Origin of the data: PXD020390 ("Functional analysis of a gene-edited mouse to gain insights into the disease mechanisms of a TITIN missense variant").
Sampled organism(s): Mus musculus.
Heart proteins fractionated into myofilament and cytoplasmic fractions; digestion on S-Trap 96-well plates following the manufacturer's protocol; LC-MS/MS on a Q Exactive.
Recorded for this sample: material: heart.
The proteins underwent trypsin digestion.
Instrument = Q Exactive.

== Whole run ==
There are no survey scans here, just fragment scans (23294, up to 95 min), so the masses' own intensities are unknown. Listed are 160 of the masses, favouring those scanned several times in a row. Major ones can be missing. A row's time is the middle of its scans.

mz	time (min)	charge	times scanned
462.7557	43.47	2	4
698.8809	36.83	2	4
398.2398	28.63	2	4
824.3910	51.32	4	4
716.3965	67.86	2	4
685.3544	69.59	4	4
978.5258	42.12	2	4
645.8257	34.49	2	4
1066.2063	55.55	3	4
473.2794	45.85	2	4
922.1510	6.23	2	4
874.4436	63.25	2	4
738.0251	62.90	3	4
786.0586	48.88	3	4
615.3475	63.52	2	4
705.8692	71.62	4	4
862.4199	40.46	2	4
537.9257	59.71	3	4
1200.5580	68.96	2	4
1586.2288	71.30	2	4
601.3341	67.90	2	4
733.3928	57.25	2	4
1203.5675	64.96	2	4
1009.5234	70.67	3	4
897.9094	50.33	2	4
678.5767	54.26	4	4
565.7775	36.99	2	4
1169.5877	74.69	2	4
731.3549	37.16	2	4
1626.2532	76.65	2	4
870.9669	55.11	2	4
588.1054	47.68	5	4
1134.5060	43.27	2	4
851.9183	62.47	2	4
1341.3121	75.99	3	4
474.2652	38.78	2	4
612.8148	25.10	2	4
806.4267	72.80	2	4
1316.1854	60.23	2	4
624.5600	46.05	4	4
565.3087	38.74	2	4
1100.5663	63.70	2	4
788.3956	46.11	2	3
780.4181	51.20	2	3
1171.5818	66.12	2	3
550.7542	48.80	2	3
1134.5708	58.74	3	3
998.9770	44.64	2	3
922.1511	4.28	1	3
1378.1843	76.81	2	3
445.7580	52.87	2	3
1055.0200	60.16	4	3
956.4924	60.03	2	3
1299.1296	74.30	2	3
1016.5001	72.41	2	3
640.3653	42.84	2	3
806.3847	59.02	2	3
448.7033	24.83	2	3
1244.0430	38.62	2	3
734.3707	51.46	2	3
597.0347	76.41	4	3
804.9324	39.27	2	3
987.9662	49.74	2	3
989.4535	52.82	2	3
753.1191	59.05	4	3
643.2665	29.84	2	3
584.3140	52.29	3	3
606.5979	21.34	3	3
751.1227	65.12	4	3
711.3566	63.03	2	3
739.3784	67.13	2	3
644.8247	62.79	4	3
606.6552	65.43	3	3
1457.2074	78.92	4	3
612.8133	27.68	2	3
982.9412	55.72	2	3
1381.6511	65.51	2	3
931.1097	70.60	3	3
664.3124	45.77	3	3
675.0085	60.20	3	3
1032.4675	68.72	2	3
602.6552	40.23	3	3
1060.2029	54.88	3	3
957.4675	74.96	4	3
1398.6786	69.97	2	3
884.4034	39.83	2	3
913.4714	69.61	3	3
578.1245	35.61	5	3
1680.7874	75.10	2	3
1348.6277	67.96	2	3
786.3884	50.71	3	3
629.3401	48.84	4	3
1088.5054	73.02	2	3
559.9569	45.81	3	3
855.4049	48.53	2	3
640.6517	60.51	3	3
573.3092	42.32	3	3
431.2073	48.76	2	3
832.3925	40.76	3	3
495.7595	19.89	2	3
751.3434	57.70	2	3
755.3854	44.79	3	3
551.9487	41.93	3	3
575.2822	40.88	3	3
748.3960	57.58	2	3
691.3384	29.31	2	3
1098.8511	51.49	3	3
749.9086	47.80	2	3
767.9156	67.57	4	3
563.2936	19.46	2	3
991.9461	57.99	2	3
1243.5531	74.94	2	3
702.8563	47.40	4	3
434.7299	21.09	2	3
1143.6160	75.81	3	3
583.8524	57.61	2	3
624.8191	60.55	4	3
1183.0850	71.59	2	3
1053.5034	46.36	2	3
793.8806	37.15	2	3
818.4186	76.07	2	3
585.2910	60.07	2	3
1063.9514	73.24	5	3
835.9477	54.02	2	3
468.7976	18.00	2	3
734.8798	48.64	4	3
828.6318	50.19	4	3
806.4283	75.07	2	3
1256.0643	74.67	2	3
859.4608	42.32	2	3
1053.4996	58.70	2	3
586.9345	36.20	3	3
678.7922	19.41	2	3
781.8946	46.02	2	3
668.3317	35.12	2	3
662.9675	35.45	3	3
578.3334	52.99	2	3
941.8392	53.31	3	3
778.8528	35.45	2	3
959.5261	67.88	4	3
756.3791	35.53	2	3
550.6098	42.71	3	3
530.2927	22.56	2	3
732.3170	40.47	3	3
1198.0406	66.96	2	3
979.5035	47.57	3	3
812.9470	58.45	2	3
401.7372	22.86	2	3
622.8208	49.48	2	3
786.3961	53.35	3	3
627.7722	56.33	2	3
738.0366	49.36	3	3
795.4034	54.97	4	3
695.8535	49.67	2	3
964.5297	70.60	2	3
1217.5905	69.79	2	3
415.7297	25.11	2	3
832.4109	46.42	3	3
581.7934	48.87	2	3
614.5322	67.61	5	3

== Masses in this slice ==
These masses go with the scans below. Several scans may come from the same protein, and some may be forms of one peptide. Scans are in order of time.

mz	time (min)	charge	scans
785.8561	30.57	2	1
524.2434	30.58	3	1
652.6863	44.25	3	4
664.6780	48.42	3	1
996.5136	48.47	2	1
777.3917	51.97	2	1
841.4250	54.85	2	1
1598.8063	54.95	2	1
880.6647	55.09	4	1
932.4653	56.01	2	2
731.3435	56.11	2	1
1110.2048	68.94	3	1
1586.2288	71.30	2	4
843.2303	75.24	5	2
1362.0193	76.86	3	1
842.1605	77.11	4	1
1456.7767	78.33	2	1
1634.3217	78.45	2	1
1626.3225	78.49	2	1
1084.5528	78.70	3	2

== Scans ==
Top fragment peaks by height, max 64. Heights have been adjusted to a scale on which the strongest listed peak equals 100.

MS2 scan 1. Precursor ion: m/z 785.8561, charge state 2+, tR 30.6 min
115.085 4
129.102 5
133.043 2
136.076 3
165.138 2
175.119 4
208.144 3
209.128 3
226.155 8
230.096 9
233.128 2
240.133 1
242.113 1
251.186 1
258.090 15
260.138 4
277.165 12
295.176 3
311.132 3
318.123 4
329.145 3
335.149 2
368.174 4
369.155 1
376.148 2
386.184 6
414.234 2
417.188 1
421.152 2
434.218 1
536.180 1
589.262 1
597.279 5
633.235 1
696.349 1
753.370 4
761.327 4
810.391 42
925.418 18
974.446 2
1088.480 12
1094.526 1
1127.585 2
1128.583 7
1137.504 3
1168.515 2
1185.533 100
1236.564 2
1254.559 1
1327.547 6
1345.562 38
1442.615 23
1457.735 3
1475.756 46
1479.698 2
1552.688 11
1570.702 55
Assignments:
175.12 → y(1) +R
335.15 → y(2) +C(+57.02)
434.22 → y(3) +V
597.28 → y(4) +Y
696.35 → y(5) +V
753.37 → y(6) +G
810.39 → y(7) +G
925.42 → y(8) +D
1088.48 → y(9) +Y
1185.53 → y(10) +P
1345.56 → y(11) +C(+57.02)
1442.62 → y(12) +P
226.16 → b(2) +KP
386.18 → b(3) +C(+57.02)
761.33 → b(6) +PYD
974.45 → b(9) +GGV
1137.50 → b(10) +Y
1236.56 → b(11) +V
318.12 → y(2)-17
417.19 → y(3)-17
1168.52 → y(10)-17
1327.55 → y(11)-18
208.14 → b(2)-18
209.13 → b(2)-17
368.17 → b(3)-18
369.16 → b(3)-17
1570.70 → precursor
230.10 → internal PC(+57.02)-28
258.09 → internal PC(+57.02)
329.15 → internal DGGV
376.15 → internal PYD
421.15 → internal C(+57.02)PY
536.18 → internal C(+57.02)PYD
589.26 → internal PYDGGV
633.24 → internal PC(+57.02)PYD
133.04 → immonium C(cam)
136.08 → immonium Y
Call: KPC(+57.02)PYDGGVYVC(+57.02)R - very likely
From: Myosin-binding protein C, cardiac-type (Mybpc3, O70468)

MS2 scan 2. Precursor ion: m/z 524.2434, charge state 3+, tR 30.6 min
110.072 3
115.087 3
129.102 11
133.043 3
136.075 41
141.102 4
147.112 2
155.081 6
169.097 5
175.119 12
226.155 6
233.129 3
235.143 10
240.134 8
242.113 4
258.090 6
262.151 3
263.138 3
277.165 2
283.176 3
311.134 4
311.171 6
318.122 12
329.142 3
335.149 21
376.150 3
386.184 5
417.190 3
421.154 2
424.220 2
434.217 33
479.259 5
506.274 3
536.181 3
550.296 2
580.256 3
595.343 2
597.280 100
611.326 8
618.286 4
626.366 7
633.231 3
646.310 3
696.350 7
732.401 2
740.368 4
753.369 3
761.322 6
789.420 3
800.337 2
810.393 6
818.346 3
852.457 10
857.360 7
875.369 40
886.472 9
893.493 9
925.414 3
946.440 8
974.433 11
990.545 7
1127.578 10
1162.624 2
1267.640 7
The same neutral mass as scan 1, in a different charge state and at about the same time. The peaks in common include that scan's y(1), y(2), y(3), y(4), y(5), y(6), y(7) and y(8).
Assignments:
175.12 → y(1) +R
335.15 → y(2) +C(+57.02)
434.22 → y(3) +V
597.28 → y(4) +Y
696.35 → y(5) +V
753.37 → y(6) +G
810.39 → y(7) +G
925.41 → y(8) +D
226.16 → b(2) +KP
386.18 → b(3) +C(+57.02)
761.32 → b(6) +PYD
818.35 → b(7) +G
875.37 → b(8) +G
974.43 → b(9) +V
318.12 → y(2)-17
417.19 → y(3)-17
580.26 → y(4)-17
800.34 → b(7)-18
857.36 → b(8)-18
946.44 → a(9)
235.14 → internal VY-28
258.09 → internal PC(+57.02)
263.14 → internal VY
329.14 → internal DGGV
376.15 → internal PYD
421.15 → internal C(+57.02)PY
536.18 → internal C(+57.02)PYD
633.23 → internal PC(+57.02)PYD
133.04 → immonium C(cam)
136.08 → immonium Y
Call: KPC(+57.02)PYDGGVYVC(+57.02)R - near certain
From: Myosin-binding protein C, cardiac-type (Mybpc3, O70468)

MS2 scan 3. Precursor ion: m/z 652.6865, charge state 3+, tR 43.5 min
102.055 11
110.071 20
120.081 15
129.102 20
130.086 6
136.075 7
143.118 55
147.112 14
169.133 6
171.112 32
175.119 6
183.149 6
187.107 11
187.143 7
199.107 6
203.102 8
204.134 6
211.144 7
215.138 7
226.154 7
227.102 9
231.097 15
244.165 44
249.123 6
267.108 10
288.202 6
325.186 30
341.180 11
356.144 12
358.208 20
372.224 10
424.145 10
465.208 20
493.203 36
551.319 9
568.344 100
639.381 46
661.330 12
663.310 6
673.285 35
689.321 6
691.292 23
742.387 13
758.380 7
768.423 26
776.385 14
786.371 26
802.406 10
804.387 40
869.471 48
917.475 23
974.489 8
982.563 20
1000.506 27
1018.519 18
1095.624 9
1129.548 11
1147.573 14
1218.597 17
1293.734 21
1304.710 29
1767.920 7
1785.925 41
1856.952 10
Assignments:
147.11 → y(1) +K
244.17 → y(2) +P
358.21 → y(3) +N
568.34 → y(5) +PL
639.38 → y(6) +A
768.42 → y(7) +E
869.47 → y(8) +T
982.56 → y(9) +L
1293.73 → y(12) +PTL
1785.93 → y(16)
171.11 → b(2) +VA
663.31 → b(6)
974.49 → b(9) +PTL
129.10 → y(1)-18
130.09 → y(1)-17
226.15 → y(2)-18
341.18 → y(3)-17
551.32 → y(5)-17
1767.92 → y(16)-18
143.12 → a(2)
183.15 → internal PL-28
187.14 → internal TL-28
199.11 → internal PT
203.10 → internal TE-28
211.14 → internal PL
215.14 → internal TL
227.10 → internal PE
231.10 → internal TE
267.11 → internal EH
325.19 → internal PLN
356.14 → internal PEE
465.21 → internal EHPT
493.20 → internal PEEH
102.06 → immonium E
110.07 → immonium H
Call: VAPEEHPTLLTEAPLNPK - near certain
From: Actin, alpha cardiac muscle 1 (Actc1, P68033) (or a close relative)

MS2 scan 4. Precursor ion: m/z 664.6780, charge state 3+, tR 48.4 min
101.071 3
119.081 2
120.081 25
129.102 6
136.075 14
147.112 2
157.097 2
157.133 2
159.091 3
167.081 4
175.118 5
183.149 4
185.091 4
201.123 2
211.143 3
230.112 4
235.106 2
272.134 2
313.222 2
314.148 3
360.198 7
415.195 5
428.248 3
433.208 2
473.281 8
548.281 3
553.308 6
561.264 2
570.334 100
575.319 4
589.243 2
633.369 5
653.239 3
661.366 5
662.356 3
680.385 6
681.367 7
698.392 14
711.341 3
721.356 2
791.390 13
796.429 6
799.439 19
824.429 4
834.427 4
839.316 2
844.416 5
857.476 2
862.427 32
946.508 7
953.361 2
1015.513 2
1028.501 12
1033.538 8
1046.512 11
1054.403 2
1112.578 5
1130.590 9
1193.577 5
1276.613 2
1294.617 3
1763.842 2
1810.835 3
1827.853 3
Assignments:
175.12 → y(1) +R
360.20 → y(3) +AN
473.28 → y(4) +L
570.33 → y(5) +P
698.39 → y(6) +Q
799.44 → y(7) +T
946.51 → y(8) +F
1033.54 → y(9) +S
1130.59 → y(10) +P
313.22 → b(3) +KAL
428.25 → b(4) +D
575.32 → b(5) +F
791.39 → b(7) +SE
862.43 → b(8) +A
1046.51 → b(10) +PS
1193.58 → b(11) +F
1294.62 → b(12) +T
272.13 → y(2)-17
553.31 → y(5)-17
681.37 → y(6)-17
1112.58 → y(10)-18
844.42 → b(8)-18
1028.50 → b(10)-18
1276.61 → b(12)-18
834.43 → a(8)
157.10 → internal PS-28
167.08 → internal PS-18
183.15 → internal PL-28
185.09 → internal PS
211.14 → internal PL
230.11 → internal TQ
235.11 → internal FS
433.21 → internal PSFT
561.26 → internal PSFTQ
101.07 → immonium Q
120.08 → immonium F
Call: KALDFSEAPSFTQPLANR - near certain
From: Myosin-binding protein C, cardiac-type (Mybpc3, O70468)

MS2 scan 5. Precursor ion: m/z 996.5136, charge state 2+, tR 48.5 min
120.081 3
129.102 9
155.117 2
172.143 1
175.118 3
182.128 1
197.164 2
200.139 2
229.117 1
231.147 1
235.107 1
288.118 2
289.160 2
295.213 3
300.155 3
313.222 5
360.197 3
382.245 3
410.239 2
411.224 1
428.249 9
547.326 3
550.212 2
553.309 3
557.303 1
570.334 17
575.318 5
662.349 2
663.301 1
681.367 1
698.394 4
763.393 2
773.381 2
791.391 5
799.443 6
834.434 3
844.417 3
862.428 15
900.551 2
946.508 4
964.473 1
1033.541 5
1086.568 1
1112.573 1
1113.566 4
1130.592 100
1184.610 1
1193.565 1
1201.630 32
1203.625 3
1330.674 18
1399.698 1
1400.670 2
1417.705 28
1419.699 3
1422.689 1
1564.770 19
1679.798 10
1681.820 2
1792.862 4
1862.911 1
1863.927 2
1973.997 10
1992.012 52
Same neutral mass as scan 4, at another charge and at about the same time. Recurring here: scan 4's y(1), y(3), y(5), y(6), y(7), y(8), y(9) and y(10).
Assignments:
175.12 → y(1) +R
289.16 → y(2) +N
360.20 → y(3) +A
570.33 → y(5) +PL
698.39 → y(6) +Q
799.44 → y(7) +T
946.51 → y(8) +F
1033.54 → y(9) +S
1130.59 → y(10) +P
1201.63 → y(11) +A
1330.67 → y(12) +E
1417.71 → y(13) +S
1564.77 → y(14) +F
1679.80 → y(15) +D
1863.93 → y(17) +AL
200.14 → b(2) +KA
313.22 → b(3) +L
428.25 → b(4) +D
575.32 → b(5) +F
662.35 → b(6) +S
791.39 → b(7) +E
862.43 → b(8) +A
1422.69 → b(13)
553.31 → y(5)-17
681.37 → y(6)-17
1112.57 → y(10)-18
1113.57 → y(10)-17
1184.61 → y(11)-17
1399.70 → y(13)-18
1400.67 → y(13)-17
182.13 → b(2)-18
295.21 → b(3)-18
410.24 → b(4)-18
411.22 → b(4)-17
557.30 → b(5)-18
773.38 → b(7)-18
844.42 → b(8)-18
172.14 → a(2)
547.33 → a(5)
763.39 → a(7)
834.43 → a(8)
1992.01 → precursor
229.12 → internal LD
235.11 → internal FS
288.12 → internal SEA
300.16 → internal ALD
120.08 → immonium F
Call: KALDFSEAPSFTQPLANR - near certain
From: Myosin-binding protein C, cardiac-type (Mybpc3, O70468)

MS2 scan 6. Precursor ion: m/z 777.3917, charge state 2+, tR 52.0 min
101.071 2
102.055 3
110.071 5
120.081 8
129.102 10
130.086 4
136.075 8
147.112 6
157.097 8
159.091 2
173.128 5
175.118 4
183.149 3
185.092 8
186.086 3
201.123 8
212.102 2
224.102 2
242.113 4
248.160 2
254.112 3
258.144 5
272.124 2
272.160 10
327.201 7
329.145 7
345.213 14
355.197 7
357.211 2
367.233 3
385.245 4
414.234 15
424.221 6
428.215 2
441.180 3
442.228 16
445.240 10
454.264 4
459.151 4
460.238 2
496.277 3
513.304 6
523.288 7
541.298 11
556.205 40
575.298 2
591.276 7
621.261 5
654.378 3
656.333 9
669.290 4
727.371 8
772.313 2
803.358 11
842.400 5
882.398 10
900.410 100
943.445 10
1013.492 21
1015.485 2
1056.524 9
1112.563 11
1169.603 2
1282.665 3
Assignments:
147.11 → y(1) +K
248.16 → y(2) +T
345.21 → y(3) +P
460.24 → y(4) +D
591.28 → y(5) +M
803.36 → y(7) +PD
900.41 → y(8) +P
1013.49 → y(9) +L
1112.56 → y(10) +V
1282.67 → y(12) +GL
185.09 → b(2) +SP
272.12 → b(3) +S
329.15 → b(4) +G
442.23 → b(5) +L
541.30 → b(6) +V
654.38 → b(7) +L
129.10 → y(1)-18
130.09 → y(1)-17
327.20 → y(3)-18
882.40 → y(8)-18
254.11 → b(3)-18
424.22 → b(5)-18
523.29 → b(6)-18
157.10 → a(2)
414.23 → a(5)
513.30 → a(6)
224.10 → internal PSG-18
242.11 → internal PSG
258.14 → internal SGL
355.20 → internal PSGL
357.21 → internal SGLV
441.18 → internal PPDM
454.26 → internal PSGLV
459.15 → internal PDMD
556.21 → internal PPDMD
Call: SPSGLVLPPDMDPTK - very likely
From: Isoform 4 of Sorbin and SH3 domain-containing protein 1 (Sorbs1, Q62417-4)
Probably mixed in: SIALLLTDAPNPNSK (2+), giving b(2) 201.12, b(3) 272.16, b(4) 385.25, y(4) 445.24, y(6) 656.33, y(7) 727.37, y(8) 842.40, y(9) 943.45, y(10) 1056.52

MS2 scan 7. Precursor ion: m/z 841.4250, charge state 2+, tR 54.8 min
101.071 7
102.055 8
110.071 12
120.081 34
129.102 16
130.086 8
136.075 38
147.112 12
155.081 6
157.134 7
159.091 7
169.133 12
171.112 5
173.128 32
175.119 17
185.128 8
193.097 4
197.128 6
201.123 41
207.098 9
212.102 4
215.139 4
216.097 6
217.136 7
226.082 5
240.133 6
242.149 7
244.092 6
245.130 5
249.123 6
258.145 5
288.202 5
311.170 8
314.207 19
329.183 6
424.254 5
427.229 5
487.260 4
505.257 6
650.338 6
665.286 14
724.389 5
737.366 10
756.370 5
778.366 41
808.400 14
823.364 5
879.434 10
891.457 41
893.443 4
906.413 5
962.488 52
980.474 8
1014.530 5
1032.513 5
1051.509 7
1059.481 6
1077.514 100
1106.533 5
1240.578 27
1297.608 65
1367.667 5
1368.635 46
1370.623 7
Assignments:
175.12 → y(1) +R
505.26 → y(4) +C(+57.02)AV
665.29 → y(5) +C(+57.02)
778.37 → y(6) +L
891.46 → y(7) +I
962.49 → y(8) +A
1077.51 → y(9) +N(+0.98)
1240.58 → y(10) +Y
1297.61 → y(11) +G
1368.64 → y(12) +A
201.12 → b(2) +SI
314.21 → b(3) +I
424.25 → b(5)-18
173.13 → a(2)
157.13 → internal IA-28
171.11 → internal AV
185.13 → internal IA
242.15 → internal IAG
136.08 → immonium Y
Call: SIIAGYN(+0.98)AILC(+57.02)C(+57.02)AVR - near certain
From: Myosin-binding protein C, cardiac-type (Mybpc3, O70468)

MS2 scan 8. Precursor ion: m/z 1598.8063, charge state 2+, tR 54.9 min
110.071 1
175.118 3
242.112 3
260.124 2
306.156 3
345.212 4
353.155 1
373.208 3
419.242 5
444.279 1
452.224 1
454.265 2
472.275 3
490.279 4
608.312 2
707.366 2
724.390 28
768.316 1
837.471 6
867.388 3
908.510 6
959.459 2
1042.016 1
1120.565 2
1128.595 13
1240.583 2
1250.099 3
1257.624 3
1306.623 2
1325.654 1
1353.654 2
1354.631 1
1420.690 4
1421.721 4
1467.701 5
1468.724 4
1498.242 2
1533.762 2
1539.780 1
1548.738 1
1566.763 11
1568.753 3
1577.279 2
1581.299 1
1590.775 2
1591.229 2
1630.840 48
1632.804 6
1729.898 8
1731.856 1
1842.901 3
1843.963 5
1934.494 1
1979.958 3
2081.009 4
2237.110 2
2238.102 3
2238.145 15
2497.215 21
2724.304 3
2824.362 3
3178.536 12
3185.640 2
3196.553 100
Assignments:
175.12 → y(1) +R
306.16 → y(2) +M
419.24 → y(3) +I
490.28 → y(4) +A
724.39 → y(6) +PH
837.47 → y(7) +L
908.51 → y(8) +A
1128.60 → y(10) +GY
1257.62 → y(11) +E
1420.69 → y(12) +Y
1533.76 → y(13) +I
1630.84 → y(14) +P
1729.90 → y(15) +V
1843.96 → y(16) +N
2238.15 → y(20)
2497.22 → y(23) +SGD
1306.62 → y(24)(2+) +D
2824.36 → y(26) +VL
260.12 → b(3) +TTG
373.21 → b(4) +I
472.28 → b(5) +V
959.46 → b(10)
1353.65 → b(14)
1467.70 → b(15) +N
1566.76 → b(16) +V
707.37 → y(6)-17
1240.58 → y(23)-17(2+)
1539.78 → y(29)-17(2+)
242.11 → b(3)-18
454.27 → b(5)-18
1548.74 → b(16)-18
345.21 → a(4)
444.28 → a(5)
353.16 → internal THN
452.22 → internal VTHN
110.07 → immonium H
Call: TTGIVLDSGDGVTHNVPIYEGYALPHAIMR - near certain
From: Actin, alpha cardiac muscle 1 (Actc1, P68033) (or a close relative)

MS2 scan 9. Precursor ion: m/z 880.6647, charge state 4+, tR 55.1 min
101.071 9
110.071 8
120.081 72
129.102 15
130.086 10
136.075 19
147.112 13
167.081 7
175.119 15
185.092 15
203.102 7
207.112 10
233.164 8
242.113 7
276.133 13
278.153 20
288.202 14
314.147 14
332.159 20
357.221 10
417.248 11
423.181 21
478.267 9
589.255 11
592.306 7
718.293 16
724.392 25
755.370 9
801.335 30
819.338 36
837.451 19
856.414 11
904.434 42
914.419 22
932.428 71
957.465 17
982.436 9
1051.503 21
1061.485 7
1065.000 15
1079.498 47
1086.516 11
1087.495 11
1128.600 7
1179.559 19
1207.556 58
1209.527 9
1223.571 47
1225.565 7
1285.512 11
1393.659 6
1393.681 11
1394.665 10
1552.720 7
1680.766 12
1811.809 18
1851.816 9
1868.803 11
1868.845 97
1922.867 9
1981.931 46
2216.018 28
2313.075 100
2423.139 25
Assignments:
147.11 → y(1) +K
278.15 → y(2) +M
478.27 → y(4) +SI
592.31 → y(5) +N
755.37 → y(6) +Y
856.41 → y(7) +T
957.47 → y(8) +T
1086.52 → y(9) +E
1223.57 → y(10) +H
1393.68 → y(12) +GI
1680.77 → y(15) +ESA
1811.81 → y(16) +M
1868.85 → y(17) +G
1981.93 → y(18) +I
1065.00 → y(19)(2+) +F
2216.02 → y(20) +S
2313.08 → y(21) +P
589.26 → b(4)
718.29 → b(5) +E
819.34 → b(6) +T
932.43 → b(7) +L
1079.50 → b(8) +F
1207.56 → b(9) +Q
129.10 → y(1)-18
130.09 → y(1)-17
1851.82 → y(17)-17
2423.14 → y(22)-18
801.34 → b(6)-18
914.42 → b(7)-18
1061.49 → b(8)-18
904.43 → a(7)
1051.50 → a(8)
1179.56 → a(9)
167.08 → internal PS-18
185.09 → internal PS
203.10 → internal TT
276.13 → internal FQ
314.15 → internal PSF-18
332.16 → internal PSF
101.07 → immonium Q
110.07 → immonium H
120.08 → immonium F
136.08 → immonium Y
Call: (+27.99)-FRC(+57.02)PETLFQPSFIGMESAGIHETTYNSIMK - likely
From: Actin, alpha cardiac muscle 1 (Actc1, P68033) (or a close relative), if the peptide is right

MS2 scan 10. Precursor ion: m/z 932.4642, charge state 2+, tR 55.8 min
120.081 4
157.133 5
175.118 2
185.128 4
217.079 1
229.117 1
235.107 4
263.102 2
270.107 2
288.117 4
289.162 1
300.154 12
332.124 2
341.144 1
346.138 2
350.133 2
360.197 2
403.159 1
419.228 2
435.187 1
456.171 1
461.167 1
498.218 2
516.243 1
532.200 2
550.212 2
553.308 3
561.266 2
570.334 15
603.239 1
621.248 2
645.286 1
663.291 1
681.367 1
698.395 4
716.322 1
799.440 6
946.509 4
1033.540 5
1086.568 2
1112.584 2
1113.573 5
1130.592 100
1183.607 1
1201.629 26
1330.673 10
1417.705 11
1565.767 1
Compared with scan 4, this peptide measures about 128.10 Da lighter. The peaks in common include scan 4's y(1), y(3), y(5), y(6), y(7), y(8), y(9) and y(10). Moved by the same mass: that scan's b(3) to 185.13 (b(2) here), b(4) to 300.15 (b(3) here), b(7) to 663.29 (b(6) here).
Assignments:
175.12 → y(1) +R
289.16 → y(2) +N
360.20 → y(3) +A
570.33 → y(5) +PL
698.40 → y(6) +Q
799.44 → y(7) +T
946.51 → y(8) +F
1033.54 → y(9) +S
1130.59 → y(10) +P
1201.63 → y(11) +A
1330.67 → y(12) +E
1417.71 → y(13) +S
185.13 → b(2) +AL
300.15 → b(3) +D
663.29 → b(6) +FSE
553.31 → y(5)-17
681.37 → y(6)-17
1112.58 → y(10)-18
1113.57 → y(10)-17
516.24 → b(5)-18
645.29 → b(6)-18
716.32 → b(7)-18
157.13 → a(2)
217.08 → internal SE
229.12 → internal LD
235.11 → internal FS
263.10 → internal DF
270.11 → internal SEA-18
288.12 → internal SEA
332.12 → internal DFS-18
350.13 → internal DFS
435.19 → internal FSEA
561.27 → internal PSFTQ
120.08 → immonium F
Call: ALDFSEAPSFTQPLANR - near certain
From: Myosin-binding protein C, cardiac-type (Mybpc3, O70468)

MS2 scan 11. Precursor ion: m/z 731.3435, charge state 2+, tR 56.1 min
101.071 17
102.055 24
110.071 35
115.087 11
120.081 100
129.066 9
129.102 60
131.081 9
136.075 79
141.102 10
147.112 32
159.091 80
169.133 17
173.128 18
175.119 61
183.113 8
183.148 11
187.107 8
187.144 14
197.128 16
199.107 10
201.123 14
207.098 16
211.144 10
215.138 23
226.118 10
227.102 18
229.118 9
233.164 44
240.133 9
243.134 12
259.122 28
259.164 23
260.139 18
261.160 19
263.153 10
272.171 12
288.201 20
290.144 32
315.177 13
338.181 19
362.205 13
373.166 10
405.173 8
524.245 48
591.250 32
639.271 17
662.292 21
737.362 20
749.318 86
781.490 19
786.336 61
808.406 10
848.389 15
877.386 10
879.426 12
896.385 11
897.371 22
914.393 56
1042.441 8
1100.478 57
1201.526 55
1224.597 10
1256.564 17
Assignments:
175.12 → y(1) +R
338.18 → y(2) +Y
524.25 → y(4) +GE
639.27 → y(5) +D
786.34 → y(6) +F
914.39 → y(7) +Q
1100.48 → y(8) +W
1201.53 → y(9) +T
261.16 → b(2) +FL
362.21 → b(3) +T
896.39 → y(7)-18
897.37 → y(7)-17
233.16 → a(2)
187.14 → internal LT-28
197.13 → internal LT-18
215.14 → internal LT
101.07 → immonium Q
102.06 → immonium E
120.08 → immonium F
136.08 → immonium Y
159.09 → immonium W
Call: FLTWQFDGEYR - near certain
From: Mitochondrial import receptor subunit TOM40B (Tomm40l, Q9CZR3)

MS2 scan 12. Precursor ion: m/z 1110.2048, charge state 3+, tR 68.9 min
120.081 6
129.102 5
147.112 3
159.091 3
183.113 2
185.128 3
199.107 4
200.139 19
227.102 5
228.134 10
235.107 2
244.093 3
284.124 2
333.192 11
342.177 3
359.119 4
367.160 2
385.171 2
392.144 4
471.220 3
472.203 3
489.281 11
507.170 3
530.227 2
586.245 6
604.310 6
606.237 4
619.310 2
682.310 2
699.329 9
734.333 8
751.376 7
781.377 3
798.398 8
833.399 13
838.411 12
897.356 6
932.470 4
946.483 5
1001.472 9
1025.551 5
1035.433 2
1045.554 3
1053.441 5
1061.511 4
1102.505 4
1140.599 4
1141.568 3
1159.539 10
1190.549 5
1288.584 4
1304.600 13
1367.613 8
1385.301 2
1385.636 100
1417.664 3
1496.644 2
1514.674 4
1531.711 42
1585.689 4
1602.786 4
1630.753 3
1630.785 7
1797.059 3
Assignments:
147.11 → y(1) +K
333.19 → y(2) +W
489.28 → y(4) +GV
604.31 → y(5) +D
751.38 → y(6) +F
838.41 → y(7) +S
1001.47 → y(8) +Y
1159.54 → y(10) +GT
1288.58 → y(11) +E
1385.64 → y(12) +P
1514.67 → y(13) +E
228.13 → b(2) +NI
342.18 → b(3) +N
471.22 → b(4) +E
586.25 → b(5) +D
699.33 → b(6) +I
798.40 → b(7) +V
1025.55 → b(9) +KV
1140.60 → b(10) +D
1531.71 → b(13) +FED
1630.79 → b(14) +V
129.10 → y(1)-18
1367.61 → y(12)-18
682.31 → b(6)-17
781.38 → b(7)-17
200.14 → a(2)
185.13 → internal IA
199.11 → internal EP-28
227.10 → internal EP
235.11 → internal SF
244.09 → internal NE
284.12 → internal PEG
359.12 → internal NED
385.17 → internal PEGT
392.14 → internal DFE
472.20 → internal INED
507.17 → internal DFED
120.08 → immonium F
159.09 → immonium W
Call: NINEDIVKVDFEDVIAEPEGTYSFDGVWK - near certain
From: Caveolin-3 (Cav3, P51637)

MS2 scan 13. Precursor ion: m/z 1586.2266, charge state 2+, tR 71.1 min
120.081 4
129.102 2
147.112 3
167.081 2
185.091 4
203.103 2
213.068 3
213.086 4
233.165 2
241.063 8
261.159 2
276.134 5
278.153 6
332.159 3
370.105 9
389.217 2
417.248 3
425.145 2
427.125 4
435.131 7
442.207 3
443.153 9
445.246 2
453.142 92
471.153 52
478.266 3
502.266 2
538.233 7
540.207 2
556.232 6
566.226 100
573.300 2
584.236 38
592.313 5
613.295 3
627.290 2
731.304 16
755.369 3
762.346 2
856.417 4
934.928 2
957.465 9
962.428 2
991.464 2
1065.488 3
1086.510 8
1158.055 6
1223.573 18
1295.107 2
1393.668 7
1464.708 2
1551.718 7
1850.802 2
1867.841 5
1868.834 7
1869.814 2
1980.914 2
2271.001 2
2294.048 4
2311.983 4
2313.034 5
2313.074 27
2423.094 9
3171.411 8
Assignments:
147.11 → y(1) +K
278.15 → y(2) +M
478.27 → y(4) +SI
592.31 → y(5) +N
755.37 → y(6) +Y
856.42 → y(7) +T
957.47 → y(8) +T
1086.51 → y(9) +E
1223.57 → y(10) +H
1393.67 → y(12) +GI
1464.71 → y(13) +A
1551.72 → y(14) +S
1868.83 → y(17) +GME
934.93 → y(17)(2+)
991.46 → y(18)(2+) +I
2313.07 → y(21) +PSF
241.06 → b(2) +C(+39.99)P
370.11 → b(3) +E
471.15 → b(4) +T
584.24 → b(5) +L
731.30 → b(6) +F
129.10 → y(1)-18
2423.09 → y(22)-18
453.14 → b(4)-18
566.23 → b(5)-18
213.07 → a(2)
167.08 → internal PS-18
185.09 → internal PS
203.10 → internal TT
233.17 → internal LF-28
261.16 → internal LF
276.13 → internal FQ
332.16 → internal PSF
389.22 → internal LFQ
445.25 → internal PSFI
502.27 → internal PSFIG
120.08 → immonium F
Call: C(+39.99)PETLFQPSFIGMESAGIHETTYNSIMK - likely
From: Actin, alpha cardiac muscle 1 (Actc1, P68033) (or a close relative), if the peptide is right

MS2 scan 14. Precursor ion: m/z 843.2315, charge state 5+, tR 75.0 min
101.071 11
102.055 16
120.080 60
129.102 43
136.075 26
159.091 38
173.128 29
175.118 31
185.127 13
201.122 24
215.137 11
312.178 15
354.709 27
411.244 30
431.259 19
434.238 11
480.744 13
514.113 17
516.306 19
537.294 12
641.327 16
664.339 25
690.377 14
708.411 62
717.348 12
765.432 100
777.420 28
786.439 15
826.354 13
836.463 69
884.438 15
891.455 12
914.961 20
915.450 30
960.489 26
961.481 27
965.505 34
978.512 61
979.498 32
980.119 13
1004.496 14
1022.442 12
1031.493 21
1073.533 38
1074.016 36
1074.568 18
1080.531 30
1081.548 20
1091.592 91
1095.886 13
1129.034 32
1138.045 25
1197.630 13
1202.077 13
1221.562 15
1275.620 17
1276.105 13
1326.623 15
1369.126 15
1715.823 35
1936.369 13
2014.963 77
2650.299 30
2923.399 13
Assignments:
175.12 → y(1) +R
312.18 → y(2) +H
411.24 → y(3) +V
708.41 → y(6) +PSI
354.71 → y(6)(2+)
765.43 → y(7) +G
836.46 → y(8) +A
965.51 → y(9) +E
1080.53 → y(10) +D
1715.82 → y(15)
914.96 → y(16)(2+) +I
2014.96 → y(17) +W
1073.53 → y(18)(2+) +M
2650.30 → y(22)
1369.13 → y(23)(2+) +S
664.34 → b(5)
777.42 → b(6) +I
891.46 → b(8) +GG
978.51 → b(9) +S
1091.59 → b(10) +I
1129.03 → y(19)-17(2+)
960.49 → b(9)-18
961.48 → b(9)-17
480.74 → b(9)-18(2+)
1074.57 → b(10)-17
537.29 → b(10)-18(2+)
173.13 → internal SI-28
185.13 → internal LA
201.12 → internal SI
101.07 → immonium Q
102.06 → immonium E
120.08 → immonium F
136.08 → immonium Y
159.09 → immonium W
Call: KYSVWIGGSILASLSTFQQMWISKQEYDEAGPSIVHR - near certain
From: Actin, alpha cardiac muscle 1 (Actc1, P68033) (or a close relative)

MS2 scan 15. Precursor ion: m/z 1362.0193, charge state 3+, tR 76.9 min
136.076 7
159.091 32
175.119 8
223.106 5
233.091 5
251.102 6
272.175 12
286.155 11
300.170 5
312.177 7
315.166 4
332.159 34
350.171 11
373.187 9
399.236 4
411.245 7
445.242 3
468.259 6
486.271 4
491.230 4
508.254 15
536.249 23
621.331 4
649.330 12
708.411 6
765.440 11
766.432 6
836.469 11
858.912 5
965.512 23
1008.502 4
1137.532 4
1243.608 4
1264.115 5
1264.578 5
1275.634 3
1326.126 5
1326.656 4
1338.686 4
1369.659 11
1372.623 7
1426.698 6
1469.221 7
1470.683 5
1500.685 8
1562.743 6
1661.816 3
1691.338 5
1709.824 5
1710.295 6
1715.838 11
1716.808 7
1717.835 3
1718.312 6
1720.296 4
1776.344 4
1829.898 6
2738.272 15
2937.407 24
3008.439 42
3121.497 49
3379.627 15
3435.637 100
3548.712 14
Against scan 14, the neutral mass is about 128.09 Da lighter. Shared peaks include that scan's y(1), y(2), y(3), y(6), y(7), y(8), y(9) and y(15). Moved by the same mass: scan 14's b(5) to 536.25 (b(4) here), b(6) to 649.33 (b(5) here).
Assignments:
175.12 → y(1) +R
312.18 → y(2) +H
411.25 → y(3) +V
708.41 → y(6) +PSI
765.44 → y(7) +G
836.47 → y(8) +A
965.51 → y(9) +E
1243.61 → y(11) +YD
1372.62 → y(12) +E
1500.69 → y(13) +Q
1715.84 → y(15) +SK
1137.53 → y(19)(2+)
2937.41 → y(25)
1469.22 → y(25)(2+)
3008.44 → y(26) +A
3121.50 → y(27) +L
3435.64 → y(31)
251.10 → b(2) +YS
350.17 → b(3) +V
536.25 → b(4) +W
649.33 → b(5) +I
1709.82 → y(31)-17(2+)
233.09 → b(2)-18
332.16 → b(3)-18
223.11 → a(2)
508.25 → a(4)
272.18 → internal WI-28
286.16 → internal VW
300.17 → internal WI
315.17 → internal IGGS
373.19 → internal SVW
399.24 → internal VWI
486.27 → internal SVWI
136.08 → immonium Y
159.09 → immonium W
Call: YSVWIGGSILASLSTFQQMWISKQEYDEAGPSIVHR - near certain
From: Actin, alpha cardiac muscle 1 (Actc1, P68033) (or a close relative)

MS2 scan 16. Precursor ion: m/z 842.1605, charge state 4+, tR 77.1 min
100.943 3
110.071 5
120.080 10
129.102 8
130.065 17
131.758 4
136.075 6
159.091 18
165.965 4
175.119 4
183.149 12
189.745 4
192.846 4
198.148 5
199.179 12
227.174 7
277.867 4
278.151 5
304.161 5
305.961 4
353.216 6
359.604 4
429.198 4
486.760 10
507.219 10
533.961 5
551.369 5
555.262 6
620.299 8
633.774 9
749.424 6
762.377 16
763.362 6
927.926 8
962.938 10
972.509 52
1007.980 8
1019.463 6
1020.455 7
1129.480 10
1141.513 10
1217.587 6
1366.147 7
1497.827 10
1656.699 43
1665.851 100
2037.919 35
Assignments:
278.15 → y(2) +MK
507.22 → y(4) +ND
620.30 → y(5) +I
762.38 → y(7) +AA
972.51 → y(9) +PI
486.76 → y(9)(2+)
1129.48 → b(9)
633.77 → b(10)(2+) +H
1656.70 → b(13) +FWG
2037.92 → b(17)
1019.46 → b(17)(2+)
129.10 → y(1)-18
353.22 → internal PIAA
110.07 → immonium H
120.08 → immonium F
136.08 → immonium Y
159.09 → immonium W
Call: DFRDYLMSTHFWGPVANWGLPIAAINDMK - very likely
From: Mitochondrial pyruvate carrier 1 (Mpc1, P63030)

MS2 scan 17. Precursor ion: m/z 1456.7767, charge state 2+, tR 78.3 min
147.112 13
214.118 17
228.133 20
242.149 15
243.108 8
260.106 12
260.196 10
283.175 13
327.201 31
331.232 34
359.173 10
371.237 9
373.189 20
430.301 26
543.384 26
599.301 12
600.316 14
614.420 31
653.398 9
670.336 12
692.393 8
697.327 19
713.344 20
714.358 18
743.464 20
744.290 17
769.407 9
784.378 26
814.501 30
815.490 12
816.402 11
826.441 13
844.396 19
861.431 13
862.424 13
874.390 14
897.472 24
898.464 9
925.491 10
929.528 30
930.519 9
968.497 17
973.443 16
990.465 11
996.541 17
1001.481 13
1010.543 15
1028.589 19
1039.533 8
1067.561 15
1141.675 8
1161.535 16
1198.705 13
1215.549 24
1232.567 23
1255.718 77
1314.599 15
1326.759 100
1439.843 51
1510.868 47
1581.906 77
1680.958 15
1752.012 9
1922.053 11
Assignments:
147.11 → y(1) +K
260.20 → y(2) +L
331.23 → y(3) +A
430.30 → y(4) +V
543.38 → y(5) +L
614.42 → y(6) +A
743.46 → y(7) +E
814.50 → y(8) +A
929.53 → y(9) +D
1028.59 → y(10) +V
1141.68 → y(11) +L
1198.71 → y(12) +G
1255.72 → y(13) +G
1326.76 → y(14) +A
1439.84 → y(15) +I
1510.87 → y(16) +A
1581.91 → y(17) +A
1752.01 → y(19) +AV
228.13 → b(3) +VAG
359.17 → b(4) +M
600.32 → b(6) +LQ
714.36 → b(7) +N
861.43 → b(8) +F
990.47 → b(9) +E
1161.54 → b(11) +GN
1232.57 → b(12) +A
697.33 → b(7)-17
844.40 → b(8)-17
973.44 → b(9)-17
1215.55 → b(12)-17
1314.60 → b(13)-17
242.15 → internal LQ
243.11 → internal QN
260.11 → internal AGM
327.20 → internal AAIA
373.19 → internal MLQ
Call: VAGMLQNFEGNAVAAIAGGLVDAEALVALK - near certain
From: NADH-ubiquinone oxidoreductase 75 kDa subunit, mitochondrial (Ndufs1, Q91VD9)

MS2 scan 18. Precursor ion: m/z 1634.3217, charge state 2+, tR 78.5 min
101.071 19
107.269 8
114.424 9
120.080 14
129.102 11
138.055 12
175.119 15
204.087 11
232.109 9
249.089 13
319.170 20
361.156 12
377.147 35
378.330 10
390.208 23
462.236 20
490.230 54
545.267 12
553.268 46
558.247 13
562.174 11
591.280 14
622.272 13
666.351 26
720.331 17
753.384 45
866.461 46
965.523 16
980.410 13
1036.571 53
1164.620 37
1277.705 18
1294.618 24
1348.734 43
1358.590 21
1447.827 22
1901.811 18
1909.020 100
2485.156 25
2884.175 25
Assignments:
175.12 → y(1) +R
319.17 → y(3) +SG
390.21 → y(4) +A
553.27 → y(5) +Y
666.35 → y(6) +L
753.38 → y(7) +S
866.46 → y(8) +L
965.52 → y(9) +V
1036.57 → y(10) +A
1164.62 → y(11) +Q
1277.71 → y(12) +I
1348.73 → y(13) +A
1447.83 → y(14) +V
249.09 → b(2) +M(+15.99)T
377.15 → b(3) +Q
490.23 → b(4) +I
1358.59 → b(11)
980.41 → b(8)-18
1901.81 → b(16)-18
462.24 → a(4)
101.07 → immonium Q
120.08 → immonium F
Call: M(+15.99)TQIMFETFNVPAMYVAIQAVLSLYASGR - near certain
From: Actin, alpha cardiac muscle 1 (Actc1, P68033) (or a close relative)

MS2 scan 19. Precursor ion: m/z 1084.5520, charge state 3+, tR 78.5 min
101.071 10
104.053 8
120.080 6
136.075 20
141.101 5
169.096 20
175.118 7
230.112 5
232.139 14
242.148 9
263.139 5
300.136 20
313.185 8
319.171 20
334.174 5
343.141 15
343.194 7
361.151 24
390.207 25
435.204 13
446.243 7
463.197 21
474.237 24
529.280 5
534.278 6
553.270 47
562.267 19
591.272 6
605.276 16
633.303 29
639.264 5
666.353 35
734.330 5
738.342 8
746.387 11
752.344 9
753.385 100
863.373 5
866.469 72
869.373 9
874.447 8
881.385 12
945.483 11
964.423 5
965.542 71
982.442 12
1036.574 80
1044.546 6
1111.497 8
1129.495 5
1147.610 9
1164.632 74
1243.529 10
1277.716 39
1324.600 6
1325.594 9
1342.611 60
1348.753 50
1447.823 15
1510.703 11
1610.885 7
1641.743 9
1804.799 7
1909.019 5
Relative to scan 18, this peptide measures about 15.99 Da lighter. The peaks in common include scan 18's y(7), y(8), y(9), y(10), y(11), y(12), y(13) and y(14). Shifted by that mass: that scan's b(3) to 361.15, b(4) to 474.24, b(11) to 1342.61.
Assignments:
175.12 → y(1) +R
232.14 → y(2) +G
319.17 → y(3) +S
390.21 → y(4) +A
553.27 → y(5) +Y
666.35 → y(6) +L
753.39 → y(7) +S
866.47 → y(8) +L
965.54 → y(9) +V
1036.57 → y(10) +A
1164.63 → y(11) +Q
1277.72 → y(12) +I
1348.75 → y(13) +A
1447.82 → y(14) +V
1610.89 → y(15) +Y
361.15 → b(3) +MTQ
474.24 → b(4) +I
605.28 → b(5) +M
752.34 → b(6) +F
881.39 → b(7) +E
982.44 → b(8) +T
1129.50 → b(9) +F
1342.61 → b(11) +NV
1510.70 → b(13) +PA
1641.74 → b(14) +M
1804.80 → b(15) +Y
1147.61 → y(11)-17
343.14 → b(3)-18
734.33 → b(6)-18
863.37 → b(7)-18
964.42 → b(8)-18
1111.50 → b(9)-18
1324.60 → b(11)-18
1325.59 → b(11)-17
446.24 → a(4)
141.10 → internal PA-28
169.10 → internal PA
230.11 → internal TQ
242.15 → internal QI
263.14 → internal YV
300.14 → internal PAM
313.19 → internal AIQ
334.17 → internal YVA
343.19 → internal TQI
463.20 → internal PAMY
562.27 → internal PAMYV
633.30 → internal PAMYVA
101.07 → immonium Q
104.05 → immonium M
120.08 → immonium F
136.08 → immonium Y
Call: MTQIMFETFNVPAMYVAIQAVLSLYASGR - near certain
From: Actin, alpha cardiac muscle 1 (Actc1, P68033) (or a close relative)

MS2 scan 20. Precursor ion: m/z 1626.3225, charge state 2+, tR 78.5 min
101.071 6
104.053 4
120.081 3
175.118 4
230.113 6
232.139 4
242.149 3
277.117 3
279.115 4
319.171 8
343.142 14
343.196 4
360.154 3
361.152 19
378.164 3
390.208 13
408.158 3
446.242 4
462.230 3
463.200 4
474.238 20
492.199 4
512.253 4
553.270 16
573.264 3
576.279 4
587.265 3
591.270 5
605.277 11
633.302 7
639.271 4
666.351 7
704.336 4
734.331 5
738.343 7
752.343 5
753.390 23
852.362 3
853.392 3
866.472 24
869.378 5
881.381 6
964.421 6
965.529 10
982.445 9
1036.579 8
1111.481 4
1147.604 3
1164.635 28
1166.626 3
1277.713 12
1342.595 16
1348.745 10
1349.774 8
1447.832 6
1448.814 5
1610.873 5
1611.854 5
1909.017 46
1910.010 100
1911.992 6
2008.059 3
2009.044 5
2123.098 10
Same neutral mass as scan 19, in a different charge state and at about the same time. Shared peaks include scan 19's y(8), y(9), y(10), y(11), y(12), y(13), y(14) and y(15).
Assignments:
175.12 → y(1) +R
232.14 → y(2) +G
319.17 → y(3) +S
390.21 → y(4) +A
553.27 → y(5) +Y
666.35 → y(6) +L
753.39 → y(7) +S
866.47 → y(8) +L
965.53 → y(9) +V
1036.58 → y(10) +A
1164.64 → y(11) +Q
1277.71 → y(12) +I
1348.75 → y(13) +A
1447.83 → y(14) +V
1610.87 → y(15) +Y
1910.01 → y(18) +PAM
2009.04 → y(19) +V
2123.10 → y(20) +N
361.15 → b(3) +MTQ
474.24 → b(4) +I
605.28 → b(5) +M
752.34 → b(6) +F
881.38 → b(7) +E
982.45 → b(8) +T
1342.60 → b(11) +FNV
1147.60 → y(11)-17
343.14 → b(3)-18
587.27 → b(5)-18
734.33 → b(6)-18
964.42 → b(8)-18
1111.48 → b(9)-18
446.24 → a(4)
853.39 → a(7)
230.11 → internal TQ
242.15 → internal QI
277.12 → internal FE
279.12 → internal MF
343.20 → internal TQI
360.15 → internal FET-18
378.16 → internal FET
408.16 → internal MFE
462.23 → internal TFNV
463.20 → internal PAMY
633.30 → internal PAMYVA
101.07 → immonium Q
104.05 → immonium M
120.08 → immonium F
Call: MTQIMFETFNVPAMYVAIQAVLSLYASGR - near certain
From: Actin, alpha cardiac muscle 1 (Actc1, P68033) (or a close relative)

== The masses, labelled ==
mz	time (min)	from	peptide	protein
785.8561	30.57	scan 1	KPC(+57.02)PYDGGVYVC(+57.02)R	Mybpc3
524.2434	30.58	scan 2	KPC(+57.02)PYDGGVYVC(+57.02)R	Mybpc3
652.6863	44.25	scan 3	VAPEEHPTLLTEAPLNPK	Actc1 (or a close relative)
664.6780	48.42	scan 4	KALDFSEAPSFTQPLANR	Mybpc3
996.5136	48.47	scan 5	KALDFSEAPSFTQPLANR	Mybpc3
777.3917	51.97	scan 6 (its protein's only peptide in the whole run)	SPSGLVLPPDMDPTK	Sorbs1 (rests on one peptide)
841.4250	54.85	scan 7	SIIAGYN(+0.98)AILC(+57.02)C(+57.02)AVR	Mybpc3
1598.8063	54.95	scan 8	TTGIVLDSGDGVTHNVPIYEGYALPHAIMR	Actc1 (or a close relative)
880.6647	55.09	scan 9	(+27.99)-FRC(+57.02)PETLFQPSFIGMESAGIHETTYNSIMK (uncertain)	Actc1 (or a close relative), if the peptide is right
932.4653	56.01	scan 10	ALDFSEAPSFTQPLANR	Mybpc3
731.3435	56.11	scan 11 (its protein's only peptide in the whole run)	FLTWQFDGEYR	Tomm40l (rests on one peptide)
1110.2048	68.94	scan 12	NINEDIVKVDFEDVIAEPEGTYSFDGVWK	Cav3
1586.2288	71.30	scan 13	C(+39.99)PETLFQPSFIGMESAGIHETTYNSIMK (uncertain)	Actc1 (or a close relative), if the peptide is right
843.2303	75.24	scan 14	KYSVWIGGSILASLSTFQQMWISKQEYDEAGPSIVHR	Actc1 (or a close relative)
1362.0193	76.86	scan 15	YSVWIGGSILASLSTFQQMWISKQEYDEAGPSIVHR	Actc1 (or a close relative)
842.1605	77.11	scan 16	DFRDYLMSTHFWGPVANWGLPIAAINDMK	Mpc1
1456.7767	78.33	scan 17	VAGMLQNFEGNAVAAIAGGLVDAEALVALK	Ndufs1
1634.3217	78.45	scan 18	M(+15.99)TQIMFETFNVPAMYVAIQAVLSLYASGR	Actc1 (or a close relative)
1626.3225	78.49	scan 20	MTQIMFETFNVPAMYVAIQAVLSLYASGR	Actc1 (or a close relative)
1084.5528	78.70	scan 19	MTQIMFETFNVPAMYVAIQAVLSLYASGR	Actc1 (or a close relative)

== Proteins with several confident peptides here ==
- Scans 1, 2, 4, 5, 7 and 10: 4 peptides of Myosin-binding protein C, cardiac-type (Mybpc3, O70468). These scans cover residues 1169-1201 and 1238-1250 of its 1270 residues.
- Scans 3, 8, 14, 15, 18, 19 and 20: 5 peptides of Actin, alpha cardiac muscle 1 (Actc1, P68033). These scans cover residues 98-115, 121-179 and 338-374 of its 377 residues. Each could also come from a close relative. Scans 9 and 13 may belong here too.